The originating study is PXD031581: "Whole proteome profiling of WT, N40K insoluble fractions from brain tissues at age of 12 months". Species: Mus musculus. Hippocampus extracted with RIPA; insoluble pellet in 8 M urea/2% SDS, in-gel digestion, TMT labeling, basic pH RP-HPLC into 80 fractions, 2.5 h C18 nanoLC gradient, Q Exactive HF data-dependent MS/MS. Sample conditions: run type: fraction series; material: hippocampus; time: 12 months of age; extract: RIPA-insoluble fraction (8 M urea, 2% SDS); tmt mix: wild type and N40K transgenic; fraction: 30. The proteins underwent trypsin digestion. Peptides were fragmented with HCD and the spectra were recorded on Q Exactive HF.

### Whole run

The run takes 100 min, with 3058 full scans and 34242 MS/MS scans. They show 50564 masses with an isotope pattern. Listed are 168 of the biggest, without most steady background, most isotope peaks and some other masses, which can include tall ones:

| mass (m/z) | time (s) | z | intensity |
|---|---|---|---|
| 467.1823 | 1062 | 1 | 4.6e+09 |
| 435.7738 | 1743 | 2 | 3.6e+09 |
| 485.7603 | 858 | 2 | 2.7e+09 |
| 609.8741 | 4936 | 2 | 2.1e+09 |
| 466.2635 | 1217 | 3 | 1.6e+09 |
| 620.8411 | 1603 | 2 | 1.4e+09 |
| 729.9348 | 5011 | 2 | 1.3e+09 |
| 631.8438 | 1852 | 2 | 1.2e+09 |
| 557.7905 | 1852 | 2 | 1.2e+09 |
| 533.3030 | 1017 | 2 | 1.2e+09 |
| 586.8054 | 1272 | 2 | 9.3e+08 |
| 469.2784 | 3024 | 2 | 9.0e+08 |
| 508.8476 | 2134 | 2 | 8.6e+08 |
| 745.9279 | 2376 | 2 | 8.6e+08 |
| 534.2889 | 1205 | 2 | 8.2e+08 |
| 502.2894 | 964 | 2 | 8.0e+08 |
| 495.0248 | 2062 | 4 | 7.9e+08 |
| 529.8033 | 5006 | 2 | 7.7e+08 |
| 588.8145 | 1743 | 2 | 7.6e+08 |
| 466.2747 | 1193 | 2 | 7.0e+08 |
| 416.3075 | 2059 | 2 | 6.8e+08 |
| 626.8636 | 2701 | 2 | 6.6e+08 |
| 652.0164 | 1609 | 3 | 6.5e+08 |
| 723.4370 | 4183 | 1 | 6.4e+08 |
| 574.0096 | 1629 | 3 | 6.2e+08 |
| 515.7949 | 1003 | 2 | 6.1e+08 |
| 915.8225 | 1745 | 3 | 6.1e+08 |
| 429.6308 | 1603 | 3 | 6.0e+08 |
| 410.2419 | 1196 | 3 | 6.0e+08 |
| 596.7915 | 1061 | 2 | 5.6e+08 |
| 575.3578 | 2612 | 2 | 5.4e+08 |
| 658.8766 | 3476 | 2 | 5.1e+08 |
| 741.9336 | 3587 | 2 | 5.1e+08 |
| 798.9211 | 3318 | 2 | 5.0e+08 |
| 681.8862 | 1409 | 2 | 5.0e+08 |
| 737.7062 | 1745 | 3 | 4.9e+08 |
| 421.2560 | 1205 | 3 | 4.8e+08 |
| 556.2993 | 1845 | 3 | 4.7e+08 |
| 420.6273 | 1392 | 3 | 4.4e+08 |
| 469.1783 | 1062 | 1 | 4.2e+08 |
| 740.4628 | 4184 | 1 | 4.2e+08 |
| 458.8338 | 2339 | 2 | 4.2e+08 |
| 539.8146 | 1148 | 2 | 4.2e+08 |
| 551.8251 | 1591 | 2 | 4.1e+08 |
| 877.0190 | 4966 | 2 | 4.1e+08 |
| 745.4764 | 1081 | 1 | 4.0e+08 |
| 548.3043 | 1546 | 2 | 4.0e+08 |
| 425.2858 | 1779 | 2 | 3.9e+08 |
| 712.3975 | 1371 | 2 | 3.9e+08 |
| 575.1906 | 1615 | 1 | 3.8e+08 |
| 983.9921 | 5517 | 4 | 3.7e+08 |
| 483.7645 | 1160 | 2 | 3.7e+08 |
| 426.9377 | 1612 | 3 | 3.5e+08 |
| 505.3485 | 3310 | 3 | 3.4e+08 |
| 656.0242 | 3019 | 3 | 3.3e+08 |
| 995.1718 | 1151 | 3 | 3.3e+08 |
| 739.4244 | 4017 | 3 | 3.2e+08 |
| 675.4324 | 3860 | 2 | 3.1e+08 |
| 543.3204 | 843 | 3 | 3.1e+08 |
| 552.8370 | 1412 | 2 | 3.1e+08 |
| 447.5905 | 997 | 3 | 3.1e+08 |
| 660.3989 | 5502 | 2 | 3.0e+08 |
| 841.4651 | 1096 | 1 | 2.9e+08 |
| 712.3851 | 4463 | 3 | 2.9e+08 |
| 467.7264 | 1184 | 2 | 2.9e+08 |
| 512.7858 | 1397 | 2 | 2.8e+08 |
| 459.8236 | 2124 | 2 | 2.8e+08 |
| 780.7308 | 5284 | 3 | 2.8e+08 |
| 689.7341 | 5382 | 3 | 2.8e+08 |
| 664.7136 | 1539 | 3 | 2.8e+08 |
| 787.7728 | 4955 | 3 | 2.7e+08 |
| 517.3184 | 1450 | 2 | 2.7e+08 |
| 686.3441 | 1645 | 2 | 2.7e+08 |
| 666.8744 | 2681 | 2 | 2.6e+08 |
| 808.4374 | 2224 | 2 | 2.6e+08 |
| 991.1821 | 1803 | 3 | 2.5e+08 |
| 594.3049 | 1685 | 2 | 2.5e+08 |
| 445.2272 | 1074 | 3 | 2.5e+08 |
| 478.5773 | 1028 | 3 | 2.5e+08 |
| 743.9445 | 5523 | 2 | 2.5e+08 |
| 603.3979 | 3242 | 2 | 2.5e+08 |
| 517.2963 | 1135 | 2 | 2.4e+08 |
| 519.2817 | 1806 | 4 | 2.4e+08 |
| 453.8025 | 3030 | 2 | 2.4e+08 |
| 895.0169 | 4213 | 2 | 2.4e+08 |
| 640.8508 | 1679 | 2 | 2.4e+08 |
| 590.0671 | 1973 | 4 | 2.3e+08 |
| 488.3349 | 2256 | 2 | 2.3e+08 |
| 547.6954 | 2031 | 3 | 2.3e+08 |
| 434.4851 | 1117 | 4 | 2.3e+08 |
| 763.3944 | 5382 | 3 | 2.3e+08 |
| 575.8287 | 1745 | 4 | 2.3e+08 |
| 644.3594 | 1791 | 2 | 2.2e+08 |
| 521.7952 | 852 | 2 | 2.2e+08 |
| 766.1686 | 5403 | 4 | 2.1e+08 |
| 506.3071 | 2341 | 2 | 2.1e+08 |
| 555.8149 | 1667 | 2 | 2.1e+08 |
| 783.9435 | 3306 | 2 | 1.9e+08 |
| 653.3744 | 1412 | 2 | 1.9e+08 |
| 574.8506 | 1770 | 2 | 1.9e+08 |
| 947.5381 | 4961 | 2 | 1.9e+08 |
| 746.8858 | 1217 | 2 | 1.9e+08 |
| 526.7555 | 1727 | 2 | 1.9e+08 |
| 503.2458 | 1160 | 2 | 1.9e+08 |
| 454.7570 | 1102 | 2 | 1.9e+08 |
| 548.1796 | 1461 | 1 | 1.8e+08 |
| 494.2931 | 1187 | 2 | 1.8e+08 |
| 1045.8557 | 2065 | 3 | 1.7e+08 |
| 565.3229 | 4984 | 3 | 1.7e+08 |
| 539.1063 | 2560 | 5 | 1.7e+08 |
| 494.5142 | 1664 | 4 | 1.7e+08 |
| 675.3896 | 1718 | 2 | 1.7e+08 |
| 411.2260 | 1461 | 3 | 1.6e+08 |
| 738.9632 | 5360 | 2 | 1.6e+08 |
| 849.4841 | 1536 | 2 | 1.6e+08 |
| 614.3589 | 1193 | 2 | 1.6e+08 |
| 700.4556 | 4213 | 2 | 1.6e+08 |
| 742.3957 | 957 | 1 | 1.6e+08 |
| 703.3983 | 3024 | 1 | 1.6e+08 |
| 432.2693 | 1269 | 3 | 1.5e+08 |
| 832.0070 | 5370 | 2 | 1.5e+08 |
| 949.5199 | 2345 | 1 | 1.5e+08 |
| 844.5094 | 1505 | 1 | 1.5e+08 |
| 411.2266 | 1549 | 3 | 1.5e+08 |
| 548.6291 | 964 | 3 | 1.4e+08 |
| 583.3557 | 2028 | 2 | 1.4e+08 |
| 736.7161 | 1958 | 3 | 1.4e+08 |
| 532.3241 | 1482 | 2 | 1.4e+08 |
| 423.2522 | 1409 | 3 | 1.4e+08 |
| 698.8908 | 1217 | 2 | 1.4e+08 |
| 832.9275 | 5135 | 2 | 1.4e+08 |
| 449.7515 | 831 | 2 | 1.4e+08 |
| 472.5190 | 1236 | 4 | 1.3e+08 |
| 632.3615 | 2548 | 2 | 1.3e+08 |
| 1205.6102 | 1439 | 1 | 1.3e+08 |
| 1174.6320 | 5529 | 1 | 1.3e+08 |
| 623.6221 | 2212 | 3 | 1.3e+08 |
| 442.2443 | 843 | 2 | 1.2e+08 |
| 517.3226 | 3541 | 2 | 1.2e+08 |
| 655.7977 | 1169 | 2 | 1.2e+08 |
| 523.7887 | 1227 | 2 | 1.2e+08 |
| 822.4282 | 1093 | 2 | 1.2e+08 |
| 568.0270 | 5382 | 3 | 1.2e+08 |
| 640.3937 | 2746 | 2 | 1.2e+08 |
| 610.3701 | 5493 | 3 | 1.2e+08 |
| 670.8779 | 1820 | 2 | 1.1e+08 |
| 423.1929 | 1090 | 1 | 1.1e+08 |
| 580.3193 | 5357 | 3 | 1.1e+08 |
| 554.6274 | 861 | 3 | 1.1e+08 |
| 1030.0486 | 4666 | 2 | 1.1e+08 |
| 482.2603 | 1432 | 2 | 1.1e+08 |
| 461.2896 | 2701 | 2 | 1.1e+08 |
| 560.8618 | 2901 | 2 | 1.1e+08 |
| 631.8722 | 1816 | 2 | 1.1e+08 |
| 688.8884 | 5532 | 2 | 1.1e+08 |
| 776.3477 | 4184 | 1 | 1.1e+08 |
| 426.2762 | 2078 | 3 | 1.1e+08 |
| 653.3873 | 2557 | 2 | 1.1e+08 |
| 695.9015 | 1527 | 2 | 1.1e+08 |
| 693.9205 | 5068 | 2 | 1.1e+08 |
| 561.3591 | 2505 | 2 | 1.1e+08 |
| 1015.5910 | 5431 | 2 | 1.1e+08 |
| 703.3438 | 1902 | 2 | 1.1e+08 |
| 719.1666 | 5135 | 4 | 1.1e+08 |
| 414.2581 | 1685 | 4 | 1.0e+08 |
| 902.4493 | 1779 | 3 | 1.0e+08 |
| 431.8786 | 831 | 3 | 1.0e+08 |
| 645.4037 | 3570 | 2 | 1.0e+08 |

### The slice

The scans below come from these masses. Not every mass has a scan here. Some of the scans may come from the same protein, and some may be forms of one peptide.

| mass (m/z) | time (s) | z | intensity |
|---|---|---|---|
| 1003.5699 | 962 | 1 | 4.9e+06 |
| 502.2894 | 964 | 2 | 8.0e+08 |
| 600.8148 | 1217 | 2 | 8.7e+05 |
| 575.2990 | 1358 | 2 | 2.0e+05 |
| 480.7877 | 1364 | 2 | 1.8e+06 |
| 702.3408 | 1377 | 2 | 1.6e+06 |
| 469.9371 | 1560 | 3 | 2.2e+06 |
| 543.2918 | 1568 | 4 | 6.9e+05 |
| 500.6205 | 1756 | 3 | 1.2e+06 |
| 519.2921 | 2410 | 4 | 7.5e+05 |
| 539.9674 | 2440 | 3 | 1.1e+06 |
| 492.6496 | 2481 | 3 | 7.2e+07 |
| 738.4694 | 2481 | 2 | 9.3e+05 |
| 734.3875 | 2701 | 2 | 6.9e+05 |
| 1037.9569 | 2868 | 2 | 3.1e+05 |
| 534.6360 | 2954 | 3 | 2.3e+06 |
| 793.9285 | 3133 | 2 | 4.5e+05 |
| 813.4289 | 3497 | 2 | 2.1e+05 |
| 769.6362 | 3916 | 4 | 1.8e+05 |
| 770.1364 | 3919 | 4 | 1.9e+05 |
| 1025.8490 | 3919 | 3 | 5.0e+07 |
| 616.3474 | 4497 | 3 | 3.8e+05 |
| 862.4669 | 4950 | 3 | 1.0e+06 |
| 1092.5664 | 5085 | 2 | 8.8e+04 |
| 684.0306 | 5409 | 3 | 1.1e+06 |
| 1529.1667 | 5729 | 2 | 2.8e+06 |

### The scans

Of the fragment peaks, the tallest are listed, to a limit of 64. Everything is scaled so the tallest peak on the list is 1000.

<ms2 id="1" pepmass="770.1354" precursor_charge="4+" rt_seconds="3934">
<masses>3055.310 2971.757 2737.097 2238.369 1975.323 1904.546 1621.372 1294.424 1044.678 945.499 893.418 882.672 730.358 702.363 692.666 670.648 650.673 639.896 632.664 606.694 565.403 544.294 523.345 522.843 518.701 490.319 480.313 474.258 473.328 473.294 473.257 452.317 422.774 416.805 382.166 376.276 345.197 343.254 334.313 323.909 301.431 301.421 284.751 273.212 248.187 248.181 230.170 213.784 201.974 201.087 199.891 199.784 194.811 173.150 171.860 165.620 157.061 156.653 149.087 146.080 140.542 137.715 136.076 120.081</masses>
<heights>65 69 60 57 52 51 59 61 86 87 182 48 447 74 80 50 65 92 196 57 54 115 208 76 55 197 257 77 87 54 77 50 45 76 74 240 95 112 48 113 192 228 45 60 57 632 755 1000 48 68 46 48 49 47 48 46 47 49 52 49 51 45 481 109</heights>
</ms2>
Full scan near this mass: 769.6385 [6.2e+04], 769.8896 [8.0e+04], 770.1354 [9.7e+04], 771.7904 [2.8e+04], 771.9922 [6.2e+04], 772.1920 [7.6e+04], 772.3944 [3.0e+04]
Peak assignments: 376.276 (y1), 416.805 (y3(2+)), 1044.678 (y5), 522.843 (y5(2+)), 639.896 (y7(2+)), 345.197 (b1), 473.257 (b2), 544.294 (b3), 730.358 (b5), 893.418 (b6), 702.363 (a5), 120.081 (immonium F), 136.076 (immonium Y), 230.170 (cleaved tag), 523.345 (y5(2+) iso1)
Top hit: [+229.1629]-DQAGEYEC[+57.0215]SAENDVSFPDVK[+229.1629]K[+229.1629] picked at isotope +2
How sure: 65%
Other contenders: [+229.1629]-DQAGEYEC[+57.0215]SAEN[+0.9840]DVSFPDVK[+229.1629]K[+229.1629] picked at isotope +1 (prob. 25%)
Either deamidation, or the instrument picked a heavier isotope.
Source protein: Neuronal growth regulator 1 (Negr1, Q80Z24)

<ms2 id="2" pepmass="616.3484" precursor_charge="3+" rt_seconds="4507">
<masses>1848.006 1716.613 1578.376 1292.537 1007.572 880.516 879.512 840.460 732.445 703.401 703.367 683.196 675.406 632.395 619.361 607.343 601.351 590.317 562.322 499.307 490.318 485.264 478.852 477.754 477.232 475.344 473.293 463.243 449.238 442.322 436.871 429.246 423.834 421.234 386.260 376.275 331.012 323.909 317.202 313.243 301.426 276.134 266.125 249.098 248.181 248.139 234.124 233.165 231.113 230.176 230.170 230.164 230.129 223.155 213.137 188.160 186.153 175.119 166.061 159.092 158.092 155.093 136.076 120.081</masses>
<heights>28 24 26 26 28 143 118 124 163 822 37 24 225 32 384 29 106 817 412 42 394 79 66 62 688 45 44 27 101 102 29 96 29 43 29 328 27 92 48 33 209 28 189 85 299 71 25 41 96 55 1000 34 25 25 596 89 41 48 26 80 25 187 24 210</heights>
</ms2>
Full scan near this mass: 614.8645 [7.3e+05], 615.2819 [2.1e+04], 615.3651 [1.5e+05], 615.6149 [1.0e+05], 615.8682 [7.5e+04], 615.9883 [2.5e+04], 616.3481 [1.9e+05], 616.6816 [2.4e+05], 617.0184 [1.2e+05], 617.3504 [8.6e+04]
Peak assignments: 376.275 (y1), 490.318 (y2), 619.361 (y3), 732.445 (y4), 879.512 (y5), 1007.572 (y6), 317.202 (b1), 477.232 (b2), 590.317 (b3), 703.401 (b4), 840.460 (b5), 473.293 (y2-NH3), 601.351 (y3-H2O), 449.238 (a2), 562.322 (a3), 675.406 (a4), 248.139 (internal QF-CO), 266.125 (internal HQ), 276.134 (internal QF), 120.081 (immonium F), 230.170 (cleaved tag)
Top hit: [+229.1629]-SC[+57.0215]LLHQFIENK[+229.1629]
How sure: 99%
Other contenders: none close
Source protein: Ras-related protein Rab-4B (Rab4b, Q91ZR1)

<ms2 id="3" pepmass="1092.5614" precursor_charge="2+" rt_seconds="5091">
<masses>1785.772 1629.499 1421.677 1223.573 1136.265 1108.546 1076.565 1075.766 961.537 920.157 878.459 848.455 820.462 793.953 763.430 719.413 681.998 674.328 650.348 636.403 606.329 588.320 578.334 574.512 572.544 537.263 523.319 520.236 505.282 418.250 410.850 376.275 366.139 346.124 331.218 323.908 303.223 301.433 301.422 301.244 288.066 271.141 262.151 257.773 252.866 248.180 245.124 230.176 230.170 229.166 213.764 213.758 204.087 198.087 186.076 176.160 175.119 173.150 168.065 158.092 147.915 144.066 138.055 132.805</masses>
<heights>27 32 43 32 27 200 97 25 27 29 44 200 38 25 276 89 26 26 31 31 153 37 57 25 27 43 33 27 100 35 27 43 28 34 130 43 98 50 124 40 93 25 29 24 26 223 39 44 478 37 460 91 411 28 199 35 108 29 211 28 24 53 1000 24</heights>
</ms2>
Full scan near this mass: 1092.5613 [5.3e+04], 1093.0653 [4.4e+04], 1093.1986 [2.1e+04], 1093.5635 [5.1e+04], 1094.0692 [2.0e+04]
Peak assignments: 175.119 (y1), 262.151 (y2), 537.263 (y5), 650.348 (y6), 763.430 (y7), 878.459 (y8), 1108.546 (y10), 1223.573 (y11), 331.218 (b1), 418.250 (b2), 505.282 (b3), 606.329 (b4), 719.413 (b5), 848.455 (b6), 961.537 (b7), 1076.565 (b8), 1421.677 (b11), 158.092 (y1-NH3), 245.124 (y2-NH3), 520.236 (y5-NH3), 588.320 (b4-H2O), 303.223 (a1), 578.334 (a4), 820.462 (a6), 346.124 (internal DTE), 230.170 (cleaved tag)
Top hit: [+229.1629]-TSSTLEIDTEDLISTSSR
How sure: 99%
Other contenders: none close
Source protein: E3 ubiquitin-protein ligase HECW2 (Hecw2, Q6I6G8)

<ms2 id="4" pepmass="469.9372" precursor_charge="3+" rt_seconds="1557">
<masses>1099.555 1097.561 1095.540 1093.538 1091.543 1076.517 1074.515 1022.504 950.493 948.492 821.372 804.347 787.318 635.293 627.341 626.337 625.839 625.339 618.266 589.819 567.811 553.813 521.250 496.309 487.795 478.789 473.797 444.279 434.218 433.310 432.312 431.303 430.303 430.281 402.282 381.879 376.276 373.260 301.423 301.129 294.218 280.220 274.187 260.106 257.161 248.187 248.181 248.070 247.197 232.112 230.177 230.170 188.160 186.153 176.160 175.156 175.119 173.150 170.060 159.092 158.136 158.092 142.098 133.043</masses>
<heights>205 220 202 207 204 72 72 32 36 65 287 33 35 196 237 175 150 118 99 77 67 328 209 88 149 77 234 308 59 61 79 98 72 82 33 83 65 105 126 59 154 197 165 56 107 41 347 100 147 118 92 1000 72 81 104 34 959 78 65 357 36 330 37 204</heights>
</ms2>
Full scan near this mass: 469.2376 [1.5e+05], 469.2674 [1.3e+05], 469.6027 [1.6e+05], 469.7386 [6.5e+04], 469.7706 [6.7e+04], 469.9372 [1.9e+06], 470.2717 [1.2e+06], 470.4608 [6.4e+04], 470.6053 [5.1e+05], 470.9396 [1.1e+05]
Peak assignments: 175.119 (y1), 274.187 (y2), 434.218 (y3), 521.250 (y4), 635.293 (y5), 821.372 (y6), 294.218 (b1(2+)), 444.279 (b3(2+)), 487.795 (b4(2+)), 567.811 (b5(2+)), 158.092 (y1-NH3), 257.161 (y2-NH3), 618.266 (y5-NH3), 804.347 (y6-NH3), 478.789 (b4-H2O(2+)), 133.043 (immonium C(cam)), 159.092 (immonium W), 230.170 (cleaved tag)
Top hit: [+229.1629]-K[+229.1629]WNSC[+57.0215]VR
How sure: 99%
Other contenders: none close
Source protein: Tectonin beta-propeller repeat-containing protein 1 (Tecpr1, Q80VP0)

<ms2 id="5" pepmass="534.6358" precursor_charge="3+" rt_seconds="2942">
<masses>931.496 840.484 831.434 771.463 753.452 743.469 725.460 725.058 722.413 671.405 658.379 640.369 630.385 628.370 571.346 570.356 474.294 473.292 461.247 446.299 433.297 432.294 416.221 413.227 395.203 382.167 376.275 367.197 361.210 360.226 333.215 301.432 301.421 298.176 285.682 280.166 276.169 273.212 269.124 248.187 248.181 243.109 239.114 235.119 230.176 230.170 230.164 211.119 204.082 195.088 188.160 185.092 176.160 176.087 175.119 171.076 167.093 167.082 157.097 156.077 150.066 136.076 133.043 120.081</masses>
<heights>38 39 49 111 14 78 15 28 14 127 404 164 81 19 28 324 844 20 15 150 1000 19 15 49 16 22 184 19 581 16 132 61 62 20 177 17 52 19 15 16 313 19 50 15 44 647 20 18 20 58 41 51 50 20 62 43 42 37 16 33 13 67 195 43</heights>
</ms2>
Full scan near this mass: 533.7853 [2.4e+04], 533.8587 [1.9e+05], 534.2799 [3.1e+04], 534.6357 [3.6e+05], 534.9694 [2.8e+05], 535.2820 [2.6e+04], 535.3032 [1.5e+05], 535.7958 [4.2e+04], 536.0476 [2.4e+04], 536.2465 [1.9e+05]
Peak assignments: 376.275 (y1), 433.297 (y2), 570.356 (y3), 285.682 (y3(2+)), 671.405 (y4), 831.434 (y5), 416.221 (y5(2+)), 361.210 (b1), 474.294 (b2), 571.346 (b3), 658.379 (b4), 771.463 (b5), 931.496 (b6), 640.369 (b4-H2O), 753.452 (b5-H2O), 333.215 (a1), 446.299 (a2), 630.385 (a4), 743.469 (a5), 157.097 (internal PS-CO), 167.082 (internal PS-H2O), 167.093 (internal HG-CO), 185.092 (internal PS), 195.088 (internal HG), 211.119 (internal TH-CO), 239.114 (internal TH), 280.166 (internal IPS-H2O), 298.176 (internal IPS), 133.043 (immonium C(cam)), 230.170 (cleaved tag)
Top hit: [+229.1629]-MIPSLC[+57.0215]THGK[+229.1629]
How sure: 99%
Other contenders: none close
Source protein: Fibrillin-1 (Fbn1, Q61554)

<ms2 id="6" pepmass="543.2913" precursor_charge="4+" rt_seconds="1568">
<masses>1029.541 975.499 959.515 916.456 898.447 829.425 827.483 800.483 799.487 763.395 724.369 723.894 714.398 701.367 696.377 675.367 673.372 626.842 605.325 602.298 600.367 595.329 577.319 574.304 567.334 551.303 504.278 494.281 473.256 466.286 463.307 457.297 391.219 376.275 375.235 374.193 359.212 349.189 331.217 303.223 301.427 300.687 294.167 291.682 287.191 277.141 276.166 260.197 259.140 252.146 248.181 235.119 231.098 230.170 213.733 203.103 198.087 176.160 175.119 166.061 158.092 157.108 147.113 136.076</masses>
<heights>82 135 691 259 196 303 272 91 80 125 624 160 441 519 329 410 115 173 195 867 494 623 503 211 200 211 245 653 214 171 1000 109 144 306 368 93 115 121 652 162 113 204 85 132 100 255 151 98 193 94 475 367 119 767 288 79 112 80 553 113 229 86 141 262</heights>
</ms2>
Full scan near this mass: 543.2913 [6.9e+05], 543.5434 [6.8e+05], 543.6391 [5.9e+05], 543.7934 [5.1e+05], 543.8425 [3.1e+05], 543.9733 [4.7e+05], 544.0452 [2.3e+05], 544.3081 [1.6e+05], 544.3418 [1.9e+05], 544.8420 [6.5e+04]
Peak assignments: 175.119 (y1), 276.166 (y2), 375.235 (y3), 504.278 (y4), 605.325 (y5), 763.395 (y7), 959.515 (y9), 626.842 (y11(2+)), 675.367 (y12(2+)), 723.894 (y13(2+)), 331.217 (b1), 494.281 (b2), 595.329 (b3), 724.369 (b4), 157.108 (y1-H2O), 158.092 (y1-NH3), 259.140 (y2-NH3), 577.319 (b3-H2O), 303.223 (a1), 466.286 (a2), 567.334 (a3), 696.377 (a4), 203.103 (internal TE-CO), 231.098 (internal TE), 235.119 (internal PH), 294.167 (internal HR), 391.219 (internal PHR), 136.076 (immonium Y), 230.170 (cleaved tag)
Top hit: [+229.1629]-TYTEPPHRPVSATEVTR
How sure: 99%
Other contenders: none close
Source protein: Rho guanine nucleotide exchange factor 4 (Arhgef4, E9PYK8)

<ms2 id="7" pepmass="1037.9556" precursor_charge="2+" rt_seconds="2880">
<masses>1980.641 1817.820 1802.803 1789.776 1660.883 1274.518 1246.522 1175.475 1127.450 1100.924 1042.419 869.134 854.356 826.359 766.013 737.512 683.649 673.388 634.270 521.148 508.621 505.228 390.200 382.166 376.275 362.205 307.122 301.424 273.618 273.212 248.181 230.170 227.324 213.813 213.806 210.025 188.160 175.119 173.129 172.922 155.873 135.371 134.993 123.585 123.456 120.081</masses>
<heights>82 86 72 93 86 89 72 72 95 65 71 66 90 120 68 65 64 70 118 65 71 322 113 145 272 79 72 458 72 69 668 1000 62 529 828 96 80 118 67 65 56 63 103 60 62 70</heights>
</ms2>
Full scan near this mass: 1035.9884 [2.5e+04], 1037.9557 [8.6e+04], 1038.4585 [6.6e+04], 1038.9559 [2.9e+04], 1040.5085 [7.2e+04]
Peak assignments: 376.275 (y1), 390.200 (b1), 505.228 (b2), 634.270 (b3), 854.356 (b5), 1127.450 (b8), 1274.518 (b9), 362.205 (a1), 826.359 (a5), 1246.522 (a9), 120.081 (immonium F), 230.170 (cleaved tag)
Top hit: [+229.1629]-C[+57.0215]DEGYESGFMM[+15.9949]M[+15.9949]K[+229.1629]
How sure: 35%
Other contenders: [+229.1629]-C[+57.0215]DEGYESGFM[+15.9949]M[+15.9949]MK[+229.1629] (prob. 35%); [+229.1629]-C[+57.0215]DEGYESGFM[+15.9949]MM[+15.9949]K[+229.1629] (prob. 30%)
Same sequence; the site is what is uncertain.
Source protein: Fibrillin-1 (Fbn1, Q61554)

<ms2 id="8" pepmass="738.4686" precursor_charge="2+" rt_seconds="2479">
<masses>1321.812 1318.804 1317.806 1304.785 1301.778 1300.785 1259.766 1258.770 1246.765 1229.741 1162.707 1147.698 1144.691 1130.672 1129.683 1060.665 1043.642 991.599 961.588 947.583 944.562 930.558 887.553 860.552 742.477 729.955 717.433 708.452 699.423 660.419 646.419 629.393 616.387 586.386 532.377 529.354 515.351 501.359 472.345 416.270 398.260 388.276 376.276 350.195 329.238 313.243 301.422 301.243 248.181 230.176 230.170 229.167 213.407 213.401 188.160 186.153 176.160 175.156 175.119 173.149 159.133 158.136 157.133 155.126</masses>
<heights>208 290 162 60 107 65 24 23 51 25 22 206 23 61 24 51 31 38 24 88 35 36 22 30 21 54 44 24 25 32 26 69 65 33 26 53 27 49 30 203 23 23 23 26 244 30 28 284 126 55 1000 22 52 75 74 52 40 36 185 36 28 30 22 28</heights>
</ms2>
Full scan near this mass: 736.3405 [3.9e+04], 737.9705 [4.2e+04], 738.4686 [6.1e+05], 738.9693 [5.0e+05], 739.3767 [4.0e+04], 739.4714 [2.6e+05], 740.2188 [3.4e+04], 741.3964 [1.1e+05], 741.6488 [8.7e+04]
Peak assignments: 175.119 (y1), 532.377 (y2), 646.419 (y3), 860.552 (y5), 947.583 (y6), 1060.665 (y7), 1147.698 (y8), 329.238 (b1), 416.270 (b2), 529.354 (b3), 616.387 (b4), 717.433 (b5), 944.562 (b7), 515.351 (y2-NH3), 629.393 (y3-NH3), 742.477 (y4-NH3), 930.558 (y6-NH3), 1043.642 (y7-NH3), 1129.683 (y8-H2O), 1130.672 (y8-NH3), 398.260 (b2-H2O), 699.423 (b5-H2O), 301.243 (a1), 388.276 (a2), 501.359 (a3), 729.955 (precursor-NH3(2+)), 230.170 (cleaved tag)
Top hit: [+229.1629]-VSISTLNK[+229.1629]R
How sure: 99%
Other contenders: none close
Source protein: Neuronal growth regulator 1 (Negr1, Q80Z24)

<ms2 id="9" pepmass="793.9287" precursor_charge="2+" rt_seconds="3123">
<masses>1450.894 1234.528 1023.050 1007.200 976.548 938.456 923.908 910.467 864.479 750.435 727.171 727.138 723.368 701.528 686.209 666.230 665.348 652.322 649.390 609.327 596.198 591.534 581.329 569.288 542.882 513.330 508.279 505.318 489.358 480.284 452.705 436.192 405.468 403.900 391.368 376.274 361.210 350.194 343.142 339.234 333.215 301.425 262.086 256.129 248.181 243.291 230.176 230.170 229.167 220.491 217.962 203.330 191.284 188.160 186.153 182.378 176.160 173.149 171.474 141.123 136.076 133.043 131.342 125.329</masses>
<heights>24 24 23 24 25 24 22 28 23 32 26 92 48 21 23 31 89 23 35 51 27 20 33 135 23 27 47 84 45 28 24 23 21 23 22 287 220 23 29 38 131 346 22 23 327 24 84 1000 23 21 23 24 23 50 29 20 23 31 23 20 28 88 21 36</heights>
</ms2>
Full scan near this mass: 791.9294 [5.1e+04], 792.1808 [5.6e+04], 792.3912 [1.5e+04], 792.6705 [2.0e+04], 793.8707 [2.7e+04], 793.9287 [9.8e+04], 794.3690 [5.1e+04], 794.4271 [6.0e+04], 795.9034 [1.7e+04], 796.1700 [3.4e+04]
Peak assignments: 376.274 (y1), 489.358 (y2), 649.390 (y3), 750.435 (y4), 864.479 (y5), 361.210 (b1), 508.279 (b2), 609.327 (b3), 723.368 (b4), 938.456 (b6), 333.215 (a1), 480.284 (a2), 581.329 (a3), 910.467 (a6), 133.043 (immonium C(cam)), 230.170 (cleaved tag)
Top hit: [+229.1629]-MFTNNTC[+57.0215]LK[+229.1629]
How sure: 99%
Other contenders: none close
Source protein: E3 ubiquitin-protein ligase HECW2 (Hecw2, Q6I6G8)

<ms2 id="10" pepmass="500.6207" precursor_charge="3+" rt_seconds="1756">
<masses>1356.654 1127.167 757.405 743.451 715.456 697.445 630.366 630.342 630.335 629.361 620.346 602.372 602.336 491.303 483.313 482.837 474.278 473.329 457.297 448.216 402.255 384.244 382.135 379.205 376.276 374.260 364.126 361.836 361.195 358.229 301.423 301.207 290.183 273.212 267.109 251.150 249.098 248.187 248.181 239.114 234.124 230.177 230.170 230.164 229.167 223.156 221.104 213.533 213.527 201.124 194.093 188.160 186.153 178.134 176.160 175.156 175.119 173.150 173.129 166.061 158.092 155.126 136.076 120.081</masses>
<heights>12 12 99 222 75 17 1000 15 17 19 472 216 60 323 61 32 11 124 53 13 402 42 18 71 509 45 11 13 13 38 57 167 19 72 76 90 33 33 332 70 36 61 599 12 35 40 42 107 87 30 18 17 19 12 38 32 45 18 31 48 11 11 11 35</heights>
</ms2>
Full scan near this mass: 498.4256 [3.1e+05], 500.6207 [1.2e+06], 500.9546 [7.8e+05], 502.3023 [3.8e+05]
Peak assignments: 376.276 (y1), 491.303 (y2), 620.346 (y3), 757.405 (y4), 379.205 (y4(2+)), 301.207 (b1), 402.255 (b2), 630.366 (b4), 743.451 (b5), 474.278 (y2-NH3), 602.336 (y3-H2O), 384.244 (b2-H2O), 483.313 (b3-H2O), 273.212 (a1), 374.260 (a2), 473.329 (a3), 602.372 (a4), 715.456 (a5), 173.129 (internal TV-CO), 201.124 (internal TV), 223.156 (internal LH-CO), 239.114 (internal HE-CO), 249.098 (internal HE-H2O), 251.150 (internal LH), 267.109 (internal HE), 364.126 (internal HED-H2O), 382.135 (internal HED), 230.170 (cleaved tag)
Top hit: [+229.1629]-ATVELHEDK[+229.1629]
How sure: 99%
Other contenders: none close
Source protein: [Pyruvate dehydrogenase (acetyl-transferring)] kinase isozyme 3, mitochondrial (Pdk3, Q922H2)

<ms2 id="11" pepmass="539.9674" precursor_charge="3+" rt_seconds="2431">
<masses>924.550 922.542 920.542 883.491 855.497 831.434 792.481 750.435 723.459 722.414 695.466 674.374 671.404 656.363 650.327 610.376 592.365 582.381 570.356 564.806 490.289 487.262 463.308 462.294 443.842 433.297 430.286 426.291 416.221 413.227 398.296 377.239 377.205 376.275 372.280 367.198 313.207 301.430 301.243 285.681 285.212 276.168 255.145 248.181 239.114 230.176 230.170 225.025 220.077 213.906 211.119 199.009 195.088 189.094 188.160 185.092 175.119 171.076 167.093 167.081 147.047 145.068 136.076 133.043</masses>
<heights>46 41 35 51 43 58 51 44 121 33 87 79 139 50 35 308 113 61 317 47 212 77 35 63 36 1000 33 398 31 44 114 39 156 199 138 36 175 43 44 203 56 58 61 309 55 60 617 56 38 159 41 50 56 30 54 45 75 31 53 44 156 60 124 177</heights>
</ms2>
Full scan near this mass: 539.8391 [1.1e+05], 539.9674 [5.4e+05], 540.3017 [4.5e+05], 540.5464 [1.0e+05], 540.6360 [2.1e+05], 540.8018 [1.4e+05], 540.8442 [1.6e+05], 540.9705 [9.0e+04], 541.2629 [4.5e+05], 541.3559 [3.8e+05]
Compared with scan 5, the neutral mass is about 15.99 Da heavier. Shared peaks include that scan's y1, y2, y3, y3(2+), y4, y5 and y5(2+). Shifted by that mass: that scan's b1 to 377.205, b2 to 490.289, b4 to 674.374.
Peak assignments: 376.275 (y1), 433.297 (y2), 570.356 (y3), 285.681 (y3(2+)), 671.404 (y4), 831.434 (y5), 416.221 (y5(2+)), 564.806 (y8(2+)), 377.205 (b1), 490.289 (b2), 674.374 (b4), 426.291 (b2-CH4SO), 610.376 (b4-CH4SO), 656.363 (b4-H2O), 723.459 (b5-CH4SO), 883.491 (b6-CH4SO), 462.294 (a2), 133.043 (immonium C(cam)), 230.170 (cleaved tag)
Top hit: [+229.1629]-M[+15.9949]IPSLC[+57.0215]THGK[+229.1629]
How sure: 99%
Other contenders: none close
Source protein: Fibrillin-1 (Fbn1, Q61554)

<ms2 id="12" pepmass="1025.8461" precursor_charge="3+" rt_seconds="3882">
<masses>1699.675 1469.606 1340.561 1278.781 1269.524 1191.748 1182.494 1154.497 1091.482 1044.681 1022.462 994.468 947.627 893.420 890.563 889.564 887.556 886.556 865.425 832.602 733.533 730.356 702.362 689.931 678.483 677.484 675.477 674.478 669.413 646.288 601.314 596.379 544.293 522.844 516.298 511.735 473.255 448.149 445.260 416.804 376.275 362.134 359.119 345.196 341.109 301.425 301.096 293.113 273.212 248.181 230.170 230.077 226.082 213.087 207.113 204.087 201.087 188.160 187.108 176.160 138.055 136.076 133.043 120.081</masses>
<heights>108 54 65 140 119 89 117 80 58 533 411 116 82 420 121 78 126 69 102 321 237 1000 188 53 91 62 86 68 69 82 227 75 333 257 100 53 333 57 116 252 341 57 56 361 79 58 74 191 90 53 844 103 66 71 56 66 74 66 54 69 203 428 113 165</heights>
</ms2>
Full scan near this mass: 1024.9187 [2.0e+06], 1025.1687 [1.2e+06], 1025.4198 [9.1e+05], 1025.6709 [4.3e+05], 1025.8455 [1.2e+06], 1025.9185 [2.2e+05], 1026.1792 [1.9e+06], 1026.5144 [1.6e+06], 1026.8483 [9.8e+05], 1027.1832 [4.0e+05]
Peak assignments: 376.275 (y1), 733.533 (y2), 832.602 (y3), 416.804 (y3(2+)), 947.627 (y4), 1044.681 (y5), 522.844 (y5(2+)), 1191.748 (y6), 596.379 (y6(2+)), 1278.781 (y7), 345.196 (b1), 473.255 (b2), 544.293 (b3), 601.314 (b4), 730.356 (b5), 893.420 (b6), 1022.462 (b7), 1182.494 (b8), 1269.524 (b9), 1340.561 (b10), 1469.606 (b11), 445.260 (a2), 516.298 (a3), 702.362 (a5), 865.425 (a6), 994.468 (a7), 1154.497 (a8), 187.108 (internal VS), 201.087 (internal AE), 213.087 (internal PD), 230.077 (internal ND), 293.113 (internal EY), 341.109 (internal END-H2O), 359.119 (internal END), 448.149 (internal EC[+57.0215]SA), 669.413 (internal PDVK[+229.1629]), 120.081 (immonium F), 133.043 (immonium C(cam)), 136.076 (immonium Y), 230.170 (cleaved tag)
Top hit: [+229.1629]-DQAGEYEC[+57.0215]SAENDVSFPDVK[+229.1629]K[+229.1629]
How sure: 99%
Other contenders: none close
Source protein: Neuronal growth regulator 1 (Negr1, Q80Z24)

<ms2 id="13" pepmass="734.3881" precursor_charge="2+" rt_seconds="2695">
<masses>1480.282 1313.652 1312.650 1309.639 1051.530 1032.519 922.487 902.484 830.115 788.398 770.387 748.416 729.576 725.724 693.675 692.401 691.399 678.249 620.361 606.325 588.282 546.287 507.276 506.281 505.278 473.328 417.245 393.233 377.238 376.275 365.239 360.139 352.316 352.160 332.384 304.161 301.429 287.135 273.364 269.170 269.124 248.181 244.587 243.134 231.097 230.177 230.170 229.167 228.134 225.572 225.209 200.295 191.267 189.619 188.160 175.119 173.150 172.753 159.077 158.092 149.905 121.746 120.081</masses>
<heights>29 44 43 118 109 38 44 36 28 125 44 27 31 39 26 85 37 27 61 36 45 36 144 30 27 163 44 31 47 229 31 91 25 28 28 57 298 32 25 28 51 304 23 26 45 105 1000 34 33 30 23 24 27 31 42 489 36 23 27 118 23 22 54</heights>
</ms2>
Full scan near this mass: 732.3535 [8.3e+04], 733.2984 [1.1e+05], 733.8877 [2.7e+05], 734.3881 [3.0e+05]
Peak assignments: 175.119 (y1), 304.161 (y2), 417.245 (y3), 546.287 (y4), 393.233 (b1), 507.276 (b2), 620.361 (b3), 691.399 (b4), 158.092 (y1-NH3), 287.135 (y2-NH3), 1032.519 (b7-H2O), 365.239 (a1), 360.139 (internal TEE), 230.170 (cleaved tag), 692.401 (b4 iso1)
Top hit: [+229.1629]-YNLATEEIER picked at isotope +1
How sure: 99%
Other contenders: none close
Source protein: TBC1 domain family member 9 (Tbc1d9, Q3UYK3)

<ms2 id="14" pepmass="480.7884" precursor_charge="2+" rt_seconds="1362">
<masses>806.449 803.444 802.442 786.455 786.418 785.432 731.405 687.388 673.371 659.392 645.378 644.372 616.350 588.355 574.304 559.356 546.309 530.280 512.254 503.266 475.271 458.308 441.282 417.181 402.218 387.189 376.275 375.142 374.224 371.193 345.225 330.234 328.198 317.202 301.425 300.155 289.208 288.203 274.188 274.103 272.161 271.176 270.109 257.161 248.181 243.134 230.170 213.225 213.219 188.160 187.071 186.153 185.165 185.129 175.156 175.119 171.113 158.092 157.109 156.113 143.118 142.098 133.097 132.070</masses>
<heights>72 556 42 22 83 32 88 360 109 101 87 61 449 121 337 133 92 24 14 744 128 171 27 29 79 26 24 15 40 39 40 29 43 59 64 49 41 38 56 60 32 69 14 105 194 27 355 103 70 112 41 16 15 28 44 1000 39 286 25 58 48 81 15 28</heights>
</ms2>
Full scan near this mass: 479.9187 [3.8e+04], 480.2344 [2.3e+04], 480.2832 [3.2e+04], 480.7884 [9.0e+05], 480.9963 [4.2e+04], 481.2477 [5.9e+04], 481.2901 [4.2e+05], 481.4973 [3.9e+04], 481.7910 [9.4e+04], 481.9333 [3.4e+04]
Peak assignments: 175.119 (y1), 288.203 (y2), 458.308 (y4), 559.356 (y5), 402.218 (b2), 503.266 (b3), 574.304 (b4), 673.371 (b5), 786.455 (b6), 157.109 (y1-H2O), 158.092 (y1-NH3), 271.176 (y2-NH3), 441.282 (y4-NH3), 374.224 (a2), 475.271 (a3), 546.309 (a4), 645.378 (a5), 143.118 (internal AV-CO), 171.113 (internal AV), 272.161 (internal TAV), 387.189 (internal DTAV), 230.170 (cleaved tag)
Top hit: [+229.1629]-GDTAVLR
How sure: 95%
Other contenders: none close
Source protein: Neuronal growth regulator 1 (Negr1, Q80Z24)

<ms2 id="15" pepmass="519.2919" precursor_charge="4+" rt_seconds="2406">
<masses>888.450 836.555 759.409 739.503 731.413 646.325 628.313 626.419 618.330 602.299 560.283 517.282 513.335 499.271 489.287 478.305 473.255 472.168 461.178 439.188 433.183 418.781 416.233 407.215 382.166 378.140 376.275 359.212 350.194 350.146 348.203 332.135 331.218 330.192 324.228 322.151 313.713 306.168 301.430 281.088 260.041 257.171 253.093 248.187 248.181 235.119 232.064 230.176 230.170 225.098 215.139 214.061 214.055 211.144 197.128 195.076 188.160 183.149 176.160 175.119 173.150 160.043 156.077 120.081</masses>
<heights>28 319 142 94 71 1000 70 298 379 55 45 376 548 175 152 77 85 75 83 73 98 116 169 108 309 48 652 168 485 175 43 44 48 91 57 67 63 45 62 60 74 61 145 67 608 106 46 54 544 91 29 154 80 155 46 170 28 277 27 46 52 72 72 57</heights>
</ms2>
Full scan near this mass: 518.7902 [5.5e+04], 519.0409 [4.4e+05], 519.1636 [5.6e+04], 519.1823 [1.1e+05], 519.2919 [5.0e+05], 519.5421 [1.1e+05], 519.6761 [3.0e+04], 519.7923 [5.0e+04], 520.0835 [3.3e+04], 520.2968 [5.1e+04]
Peak assignments: 376.275 (y1), 513.335 (y2), 257.171 (y2(2+)), 626.419 (y3), 313.713 (y3(2+)), 739.503 (y4), 836.555 (y5), 418.781 (y5(2+)), 359.212 (b1), 416.233 (b2), 517.282 (b3), 646.325 (b4), 759.409 (b5), 888.450 (b6), 499.271 (b3-H2O), 628.313 (b4-H2O), 331.218 (a1), 489.287 (a3), 618.330 (a4), 731.413 (a5), 183.149 (internal PI-CO), 211.144 (internal PI), 225.098 (internal DH-CO), 235.119 (internal HP), 253.093 (internal DH), 324.228 (internal PIL), 348.203 (internal HPI), 350.146 (internal PDH), 560.283 (internal PDHPI), 230.170 (cleaved tag)
Top hit: [+229.1629]-EGTEIEPDHPILHK[+229.1629] picked at isotope +1
How sure: 99%
Other contenders: none close
Source protein: Rho guanine nucleotide exchange factor 4 (Arhgef4, E9PYK8)

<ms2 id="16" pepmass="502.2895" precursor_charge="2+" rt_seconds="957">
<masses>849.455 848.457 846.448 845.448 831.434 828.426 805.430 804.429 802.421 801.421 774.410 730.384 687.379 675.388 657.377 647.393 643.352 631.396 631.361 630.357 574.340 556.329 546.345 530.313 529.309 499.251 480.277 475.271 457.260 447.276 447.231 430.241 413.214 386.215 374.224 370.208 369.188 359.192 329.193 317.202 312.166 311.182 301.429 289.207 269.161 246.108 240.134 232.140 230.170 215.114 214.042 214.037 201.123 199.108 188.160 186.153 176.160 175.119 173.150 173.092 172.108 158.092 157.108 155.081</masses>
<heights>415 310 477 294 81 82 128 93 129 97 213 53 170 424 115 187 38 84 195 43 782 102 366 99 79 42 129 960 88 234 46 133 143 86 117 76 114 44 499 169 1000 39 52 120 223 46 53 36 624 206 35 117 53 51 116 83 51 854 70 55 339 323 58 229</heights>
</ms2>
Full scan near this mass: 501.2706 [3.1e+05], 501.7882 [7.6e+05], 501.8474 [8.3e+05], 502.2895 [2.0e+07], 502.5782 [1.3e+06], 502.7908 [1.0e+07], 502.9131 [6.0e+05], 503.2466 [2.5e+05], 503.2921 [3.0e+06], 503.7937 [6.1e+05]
Peak assignments: 175.119 (y1), 232.140 (y2), 329.193 (y3), 430.241 (y4), 529.309 (y5), 630.357 (y6), 687.379 (y7), 317.202 (b1), 374.224 (b2), 475.271 (b3), 574.340 (b4), 675.388 (b5), 157.108 (y1-H2O), 158.092 (y1-NH3), 215.114 (y2-NH3), 311.182 (y3-H2O), 312.166 (y3-NH3), 413.214 (y4-NH3), 457.260 (b3-H2O), 556.329 (b4-H2O), 657.377 (b5-H2O), 289.207 (a1), 447.276 (a3), 546.345 (a4), 647.393 (a5), 155.081 (internal PG), 199.108 (internal TP), 201.123 (internal TV), 359.192 (internal GTVT), 230.170 (cleaved tag)
Top hit: [+229.1629]-SGTVTPGR
How sure: 99%
Other contenders: none close
Source protein: Neuronal growth regulator 1 (Negr1, Q80Z24)

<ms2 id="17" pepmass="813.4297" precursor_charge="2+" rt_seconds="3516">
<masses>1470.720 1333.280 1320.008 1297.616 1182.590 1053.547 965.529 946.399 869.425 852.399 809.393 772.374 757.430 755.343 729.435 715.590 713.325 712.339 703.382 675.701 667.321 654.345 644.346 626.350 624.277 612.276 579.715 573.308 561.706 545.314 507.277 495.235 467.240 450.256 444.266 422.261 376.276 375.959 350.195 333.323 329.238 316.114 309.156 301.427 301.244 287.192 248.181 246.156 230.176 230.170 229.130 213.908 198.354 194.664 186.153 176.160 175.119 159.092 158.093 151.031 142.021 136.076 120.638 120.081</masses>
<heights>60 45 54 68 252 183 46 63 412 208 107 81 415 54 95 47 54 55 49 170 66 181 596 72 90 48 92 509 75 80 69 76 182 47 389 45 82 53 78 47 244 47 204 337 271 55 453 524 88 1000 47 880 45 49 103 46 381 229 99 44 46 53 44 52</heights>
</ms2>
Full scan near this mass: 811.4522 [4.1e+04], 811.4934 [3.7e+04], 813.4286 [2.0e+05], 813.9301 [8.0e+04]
Peak assignments: 175.119 (y1), 246.156 (y2), 772.374 (y6), 869.425 (y7), 1053.547 (y9), 1182.590 (y10), 1297.616 (y11), 329.238 (b1), 444.266 (b2), 573.308 (b3), 644.346 (b4), 757.430 (b5), 158.093 (y1-NH3), 229.130 (y2-NH3), 755.343 (y6-NH3), 852.399 (y7-NH3), 301.244 (a1), 545.314 (a3), 729.435 (a5), 309.156 (internal PPN), 316.114 (internal DEA), 495.235 (internal PPNW), 624.277 (internal PPNWE), 159.092 (immonium W), 230.170 (cleaved tag)
Top hit: [+229.1629]-VDEALPPNWEAR
How sure: 99%
Other contenders: none close
Source protein: E3 ubiquitin-protein ligase HECW2 (Hecw2, Q6I6G8)

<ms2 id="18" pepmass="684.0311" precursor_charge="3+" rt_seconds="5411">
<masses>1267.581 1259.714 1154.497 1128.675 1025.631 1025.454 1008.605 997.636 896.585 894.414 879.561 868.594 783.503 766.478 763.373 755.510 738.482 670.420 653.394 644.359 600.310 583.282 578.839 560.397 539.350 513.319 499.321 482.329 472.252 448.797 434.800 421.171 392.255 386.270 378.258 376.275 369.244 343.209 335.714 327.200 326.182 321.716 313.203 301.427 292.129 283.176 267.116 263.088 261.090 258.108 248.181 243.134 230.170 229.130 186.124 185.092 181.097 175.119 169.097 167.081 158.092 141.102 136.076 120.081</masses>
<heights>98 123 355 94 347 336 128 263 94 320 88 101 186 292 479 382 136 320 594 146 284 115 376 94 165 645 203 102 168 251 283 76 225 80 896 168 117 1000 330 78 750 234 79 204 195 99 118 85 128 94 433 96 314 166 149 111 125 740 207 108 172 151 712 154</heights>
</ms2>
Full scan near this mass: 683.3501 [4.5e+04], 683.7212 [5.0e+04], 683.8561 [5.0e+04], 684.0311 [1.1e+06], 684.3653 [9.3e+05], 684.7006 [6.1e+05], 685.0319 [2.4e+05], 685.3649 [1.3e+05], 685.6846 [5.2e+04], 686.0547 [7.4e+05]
Peak assignments: 175.119 (y1), 343.209 (y3), 472.252 (y4), 600.310 (y5), 763.373 (y6), 894.414 (y7), 1025.454 (y8), 1154.497 (y9), 1267.581 (y10), 386.270 (b1), 670.420 (b4), 335.714 (b4(2+)), 783.503 (b5), 392.255 (b5(2+)), 896.585 (b6), 448.797 (b6(2+)), 1025.631 (b7), 513.319 (b7(2+)), 578.839 (b8(2+)), 644.359 (b9(2+)), 158.092 (y1-NH3), 229.130 (y2-NH3), 326.182 (y3-NH3), 583.282 (y5-NH3), 482.329 (b2-NH3), 539.350 (b3-NH3), 653.394 (b4-NH3), 327.200 (b4-NH3(2+)), 766.478 (b5-NH3), 879.561 (b6-NH3), 1008.605 (b7-NH3), 755.510 (a5), 868.594 (a6), 997.636 (a7), 141.102 (internal PA-CO), 169.097 (internal PA), 243.134 (internal LE), 258.108 (internal QE), 261.090 (internal EM), 263.088 (internal MM), 292.129 (internal YQ), 421.171 (internal YQE), 136.076 (immonium Y), 230.170 (cleaved tag)
Top hit: [+229.1629]-RLGNLLEMMYQEPAR
How sure: 99%
Other contenders: none close
Source protein: Deoxyguanosine kinase, mitochondrial (Dguok, Q9QX60)

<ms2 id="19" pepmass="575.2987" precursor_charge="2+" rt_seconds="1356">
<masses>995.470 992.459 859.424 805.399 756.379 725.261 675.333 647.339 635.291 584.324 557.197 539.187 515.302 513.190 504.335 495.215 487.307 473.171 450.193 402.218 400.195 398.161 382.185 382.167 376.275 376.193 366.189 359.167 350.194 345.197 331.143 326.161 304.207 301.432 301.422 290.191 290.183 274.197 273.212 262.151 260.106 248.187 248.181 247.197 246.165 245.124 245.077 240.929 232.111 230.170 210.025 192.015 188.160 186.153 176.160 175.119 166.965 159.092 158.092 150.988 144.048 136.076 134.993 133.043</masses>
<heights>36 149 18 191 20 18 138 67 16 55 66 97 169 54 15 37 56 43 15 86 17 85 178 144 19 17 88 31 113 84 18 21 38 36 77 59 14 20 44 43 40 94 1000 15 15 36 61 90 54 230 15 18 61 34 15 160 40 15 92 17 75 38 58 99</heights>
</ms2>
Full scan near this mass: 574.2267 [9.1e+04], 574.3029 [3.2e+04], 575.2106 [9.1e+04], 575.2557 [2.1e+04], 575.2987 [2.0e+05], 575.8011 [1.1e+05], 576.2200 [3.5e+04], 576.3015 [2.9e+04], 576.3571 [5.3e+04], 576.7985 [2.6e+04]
Peak assignments: 175.119 (y1), 262.151 (y2), 376.193 (y3), 635.291 (y5), 805.399 (y7), 345.197 (b1), 402.218 (b2), 515.302 (b3), 675.333 (b4), 158.092 (y1-NH3), 245.124 (y2-NH3), 359.167 (y3-NH3), 487.307 (a3), 647.339 (a4), 331.143 (internal GLC[+57.0215]), 133.043 (immonium C(cam)), 230.170 (cleaved tag)
Top hit: [+229.1629]-N[+0.9840]GLC[+57.0215]VNSR
How sure: 99%
Other contenders: none close
Source protein: Fibrillin-1 (Fbn1, Q61554)

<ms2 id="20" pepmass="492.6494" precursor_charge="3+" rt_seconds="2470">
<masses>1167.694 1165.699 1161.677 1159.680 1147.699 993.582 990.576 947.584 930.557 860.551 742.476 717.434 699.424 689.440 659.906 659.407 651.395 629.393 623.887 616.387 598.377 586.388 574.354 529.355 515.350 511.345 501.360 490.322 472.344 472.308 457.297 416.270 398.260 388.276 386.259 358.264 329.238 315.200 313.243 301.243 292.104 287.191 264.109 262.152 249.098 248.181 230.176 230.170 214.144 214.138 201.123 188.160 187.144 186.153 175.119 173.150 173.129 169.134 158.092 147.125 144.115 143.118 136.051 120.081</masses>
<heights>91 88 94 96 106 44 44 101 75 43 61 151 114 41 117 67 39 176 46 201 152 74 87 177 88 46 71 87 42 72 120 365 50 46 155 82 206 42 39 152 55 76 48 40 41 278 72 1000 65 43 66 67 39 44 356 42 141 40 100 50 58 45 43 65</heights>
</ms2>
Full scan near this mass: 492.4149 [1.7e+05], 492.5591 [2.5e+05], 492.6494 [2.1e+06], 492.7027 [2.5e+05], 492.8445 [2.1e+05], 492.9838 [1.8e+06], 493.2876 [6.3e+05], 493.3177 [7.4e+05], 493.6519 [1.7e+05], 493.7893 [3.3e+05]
Same neutral mass as scan 8, in a different charge state and at about the same time. Shared peaks include scan 8's b2, b3, b4, b5, y1, y5, y6 and y8.
Peak assignments: 175.119 (y1), 860.551 (y5), 947.584 (y6), 1147.699 (y8), 574.354 (y8(2+)), 329.238 (b1), 416.270 (b2), 529.355 (b3), 616.387 (b4), 717.434 (b5), 158.092 (y1-NH3), 515.350 (y2-NH3), 629.393 (y3-NH3), 315.200 (y3-NH3(2+)), 742.476 (y4-NH3), 930.557 (y6-NH3), 398.260 (b2-H2O), 511.345 (b3-H2O), 598.377 (b4-H2O), 699.424 (b5-H2O), 301.243 (a1), 388.276 (a2), 501.360 (a3), 689.440 (a5), 173.129 (internal SI-CO), 201.123 (internal SI), 472.308 (internal NK[+229.1629]), 230.170 (cleaved tag)
Top hit: [+229.1629]-VSISTLNK[+229.1629]R
How sure: 99%
Other contenders: none close
Source protein: Neuronal growth regulator 1 (Negr1, Q80Z24)

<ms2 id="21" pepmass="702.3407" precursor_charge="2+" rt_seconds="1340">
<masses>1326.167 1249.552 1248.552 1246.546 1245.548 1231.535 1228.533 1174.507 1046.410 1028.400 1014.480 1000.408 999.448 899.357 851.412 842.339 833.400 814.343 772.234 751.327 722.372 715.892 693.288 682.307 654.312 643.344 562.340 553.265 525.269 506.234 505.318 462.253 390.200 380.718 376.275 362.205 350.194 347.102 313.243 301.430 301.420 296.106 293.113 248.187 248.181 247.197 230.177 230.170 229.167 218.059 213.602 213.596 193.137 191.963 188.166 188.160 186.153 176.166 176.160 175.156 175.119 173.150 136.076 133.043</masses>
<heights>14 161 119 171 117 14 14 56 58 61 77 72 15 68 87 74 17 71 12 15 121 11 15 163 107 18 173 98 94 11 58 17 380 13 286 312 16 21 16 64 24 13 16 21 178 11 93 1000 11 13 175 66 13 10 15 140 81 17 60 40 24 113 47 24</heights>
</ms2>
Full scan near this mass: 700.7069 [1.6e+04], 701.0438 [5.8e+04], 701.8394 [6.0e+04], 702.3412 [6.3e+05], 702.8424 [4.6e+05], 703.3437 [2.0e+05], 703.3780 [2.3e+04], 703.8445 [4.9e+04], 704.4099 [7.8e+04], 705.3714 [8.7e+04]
Peak assignments: 376.275 (y1), 505.318 (y2), 562.340 (y3), 722.372 (y4), 851.412 (y5), 1014.480 (y6), 390.200 (b1), 553.265 (b2), 682.307 (b3), 842.339 (b4), 899.357 (b5), 1028.400 (b6), 833.400 (y5-H2O), 362.205 (a1), 525.269 (a2), 654.312 (a3), 814.343 (a4), 1000.408 (a6), 218.059 (internal C[+57.0215]G), 293.113 (internal YE), 347.102 (internal EC[+57.0215]G), 133.043 (immonium C(cam)), 136.076 (immonium Y), 230.170 (cleaved tag)
Top hit: [+229.1629]-C[+57.0215]YEC[+57.0215]GEK[+229.1629]
How sure: 99%
Other contenders: none close
Source protein: Serine/arginine-rich splicing factor 7 (Srsf7, Q8BL97)

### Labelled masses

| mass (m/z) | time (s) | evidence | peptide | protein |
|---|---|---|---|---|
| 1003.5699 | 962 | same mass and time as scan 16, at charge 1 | [+229.1629]-SGTVTPGR | Negr1 |
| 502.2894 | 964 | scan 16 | [+229.1629]-SGTVTPGR | Negr1 |
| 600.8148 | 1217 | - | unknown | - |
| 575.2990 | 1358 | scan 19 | [+229.1629]-N[+0.9840]GLC[+57.0215]VNSR | Fbn1 |
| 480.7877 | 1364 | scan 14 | [+229.1629]-GDTAVLR | Negr1 |
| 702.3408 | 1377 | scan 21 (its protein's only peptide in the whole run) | [+229.1629]-C[+57.0215]YEC[+57.0215]GEK[+229.1629] | Srsf7 (rests on one peptide) |
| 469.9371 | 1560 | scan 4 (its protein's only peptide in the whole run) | [+229.1629]-K[+229.1629]WNSC[+57.0215]VR | Tecpr1 (rests on one peptide) |
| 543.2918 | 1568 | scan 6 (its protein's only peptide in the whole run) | [+229.1629]-TYTEPPHRPVSATEVTR | Arhgef4 (rests on one peptide) |
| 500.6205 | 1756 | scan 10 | [+229.1629]-ATVELHEDK[+229.1629] | Pdk3 |
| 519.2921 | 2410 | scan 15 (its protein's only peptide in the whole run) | [+229.1629]-EGTEIEPDHPILHK[+229.1629] picked at isotope +1 | Arhgef4 (rests on one peptide) |
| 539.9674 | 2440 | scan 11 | [+229.1629]-M[+15.9949]IPSLC[+57.0215]THGK[+229.1629] | Fbn1 |
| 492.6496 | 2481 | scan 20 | [+229.1629]-VSISTLNK[+229.1629]R | Negr1 |
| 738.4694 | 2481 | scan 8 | [+229.1629]-VSISTLNK[+229.1629]R | Negr1 |
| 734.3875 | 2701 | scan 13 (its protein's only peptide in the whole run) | [+229.1629]-YNLATEEIER picked at isotope +1 | Tbc1d9 (rests on one peptide) |
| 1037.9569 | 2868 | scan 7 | [+229.1629]-C[+57.0215]DEGYESGFMM[+15.9949]M[+15.9949]K[+229.1629] (site uncertain) | Fbn1 |
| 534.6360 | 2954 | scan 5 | [+229.1629]-MIPSLC[+57.0215]THGK[+229.1629] | Fbn1 |
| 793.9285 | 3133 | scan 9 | [+229.1629]-MFTNNTC[+57.0215]LK[+229.1629] | Hecw2 |
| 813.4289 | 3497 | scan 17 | [+229.1629]-VDEALPPNWEAR | Hecw2 |
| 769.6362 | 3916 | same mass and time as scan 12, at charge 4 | [+229.1629]-DQAGEYEC[+57.0215]SAENDVSFPDVK[+229.1629]K[+229.1629] | Negr1 |
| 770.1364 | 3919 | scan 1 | [+229.1629]-DQAGEYEC[+57.0215]SAENDVSFPDVK[+229.1629]K[+229.1629] picked at isotope +2 (uncertain) | Negr1 |
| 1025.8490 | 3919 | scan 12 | [+229.1629]-DQAGEYEC[+57.0215]SAENDVSFPDVK[+229.1629]K[+229.1629] | Negr1 |
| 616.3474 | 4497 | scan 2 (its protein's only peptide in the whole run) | [+229.1629]-SC[+57.0215]LLHQFIENK[+229.1629] | Rab4b (rests on one peptide) |
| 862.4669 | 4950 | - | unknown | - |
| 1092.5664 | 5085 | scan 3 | [+229.1629]-TSSTLEIDTEDLISTSSR | Hecw2 |
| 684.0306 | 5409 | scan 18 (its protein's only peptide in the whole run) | [+229.1629]-RLGNLLEMMYQEPAR | Dguok (rests on one peptide) |
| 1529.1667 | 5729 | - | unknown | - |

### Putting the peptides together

- Scans 1, 8, 12, 14, 16 and 20: 4 peptides of Neuronal growth regulator 1 (Negr1, Q80Z24). These scans cover residues 47-53, 85-93, 190-210 and 226-233 of its 348 residues.
- Scans 3, 9 and 17: 3 peptides of E3 ubiquitin-protein ligase HECW2 (Hecw2, Q6I6G8). These scans cover residues 387-404, 811-822 and 949-957 of its 1578 residues.
- Scans 5, 7, 11 and 19: 3 peptides of Fibrillin-1 (Fbn1, Q61554). These scans cover residues 925-932, 1036-1045 and 1099-1111 of its 2873 residues.
- Scans 6 and 15: 2 peptides of Rho guanine nucleotide exchange factor 4 (Arhgef4, E9PYK8). These scans cover residues 332-345 and 1186-1202 of its 1855 residues.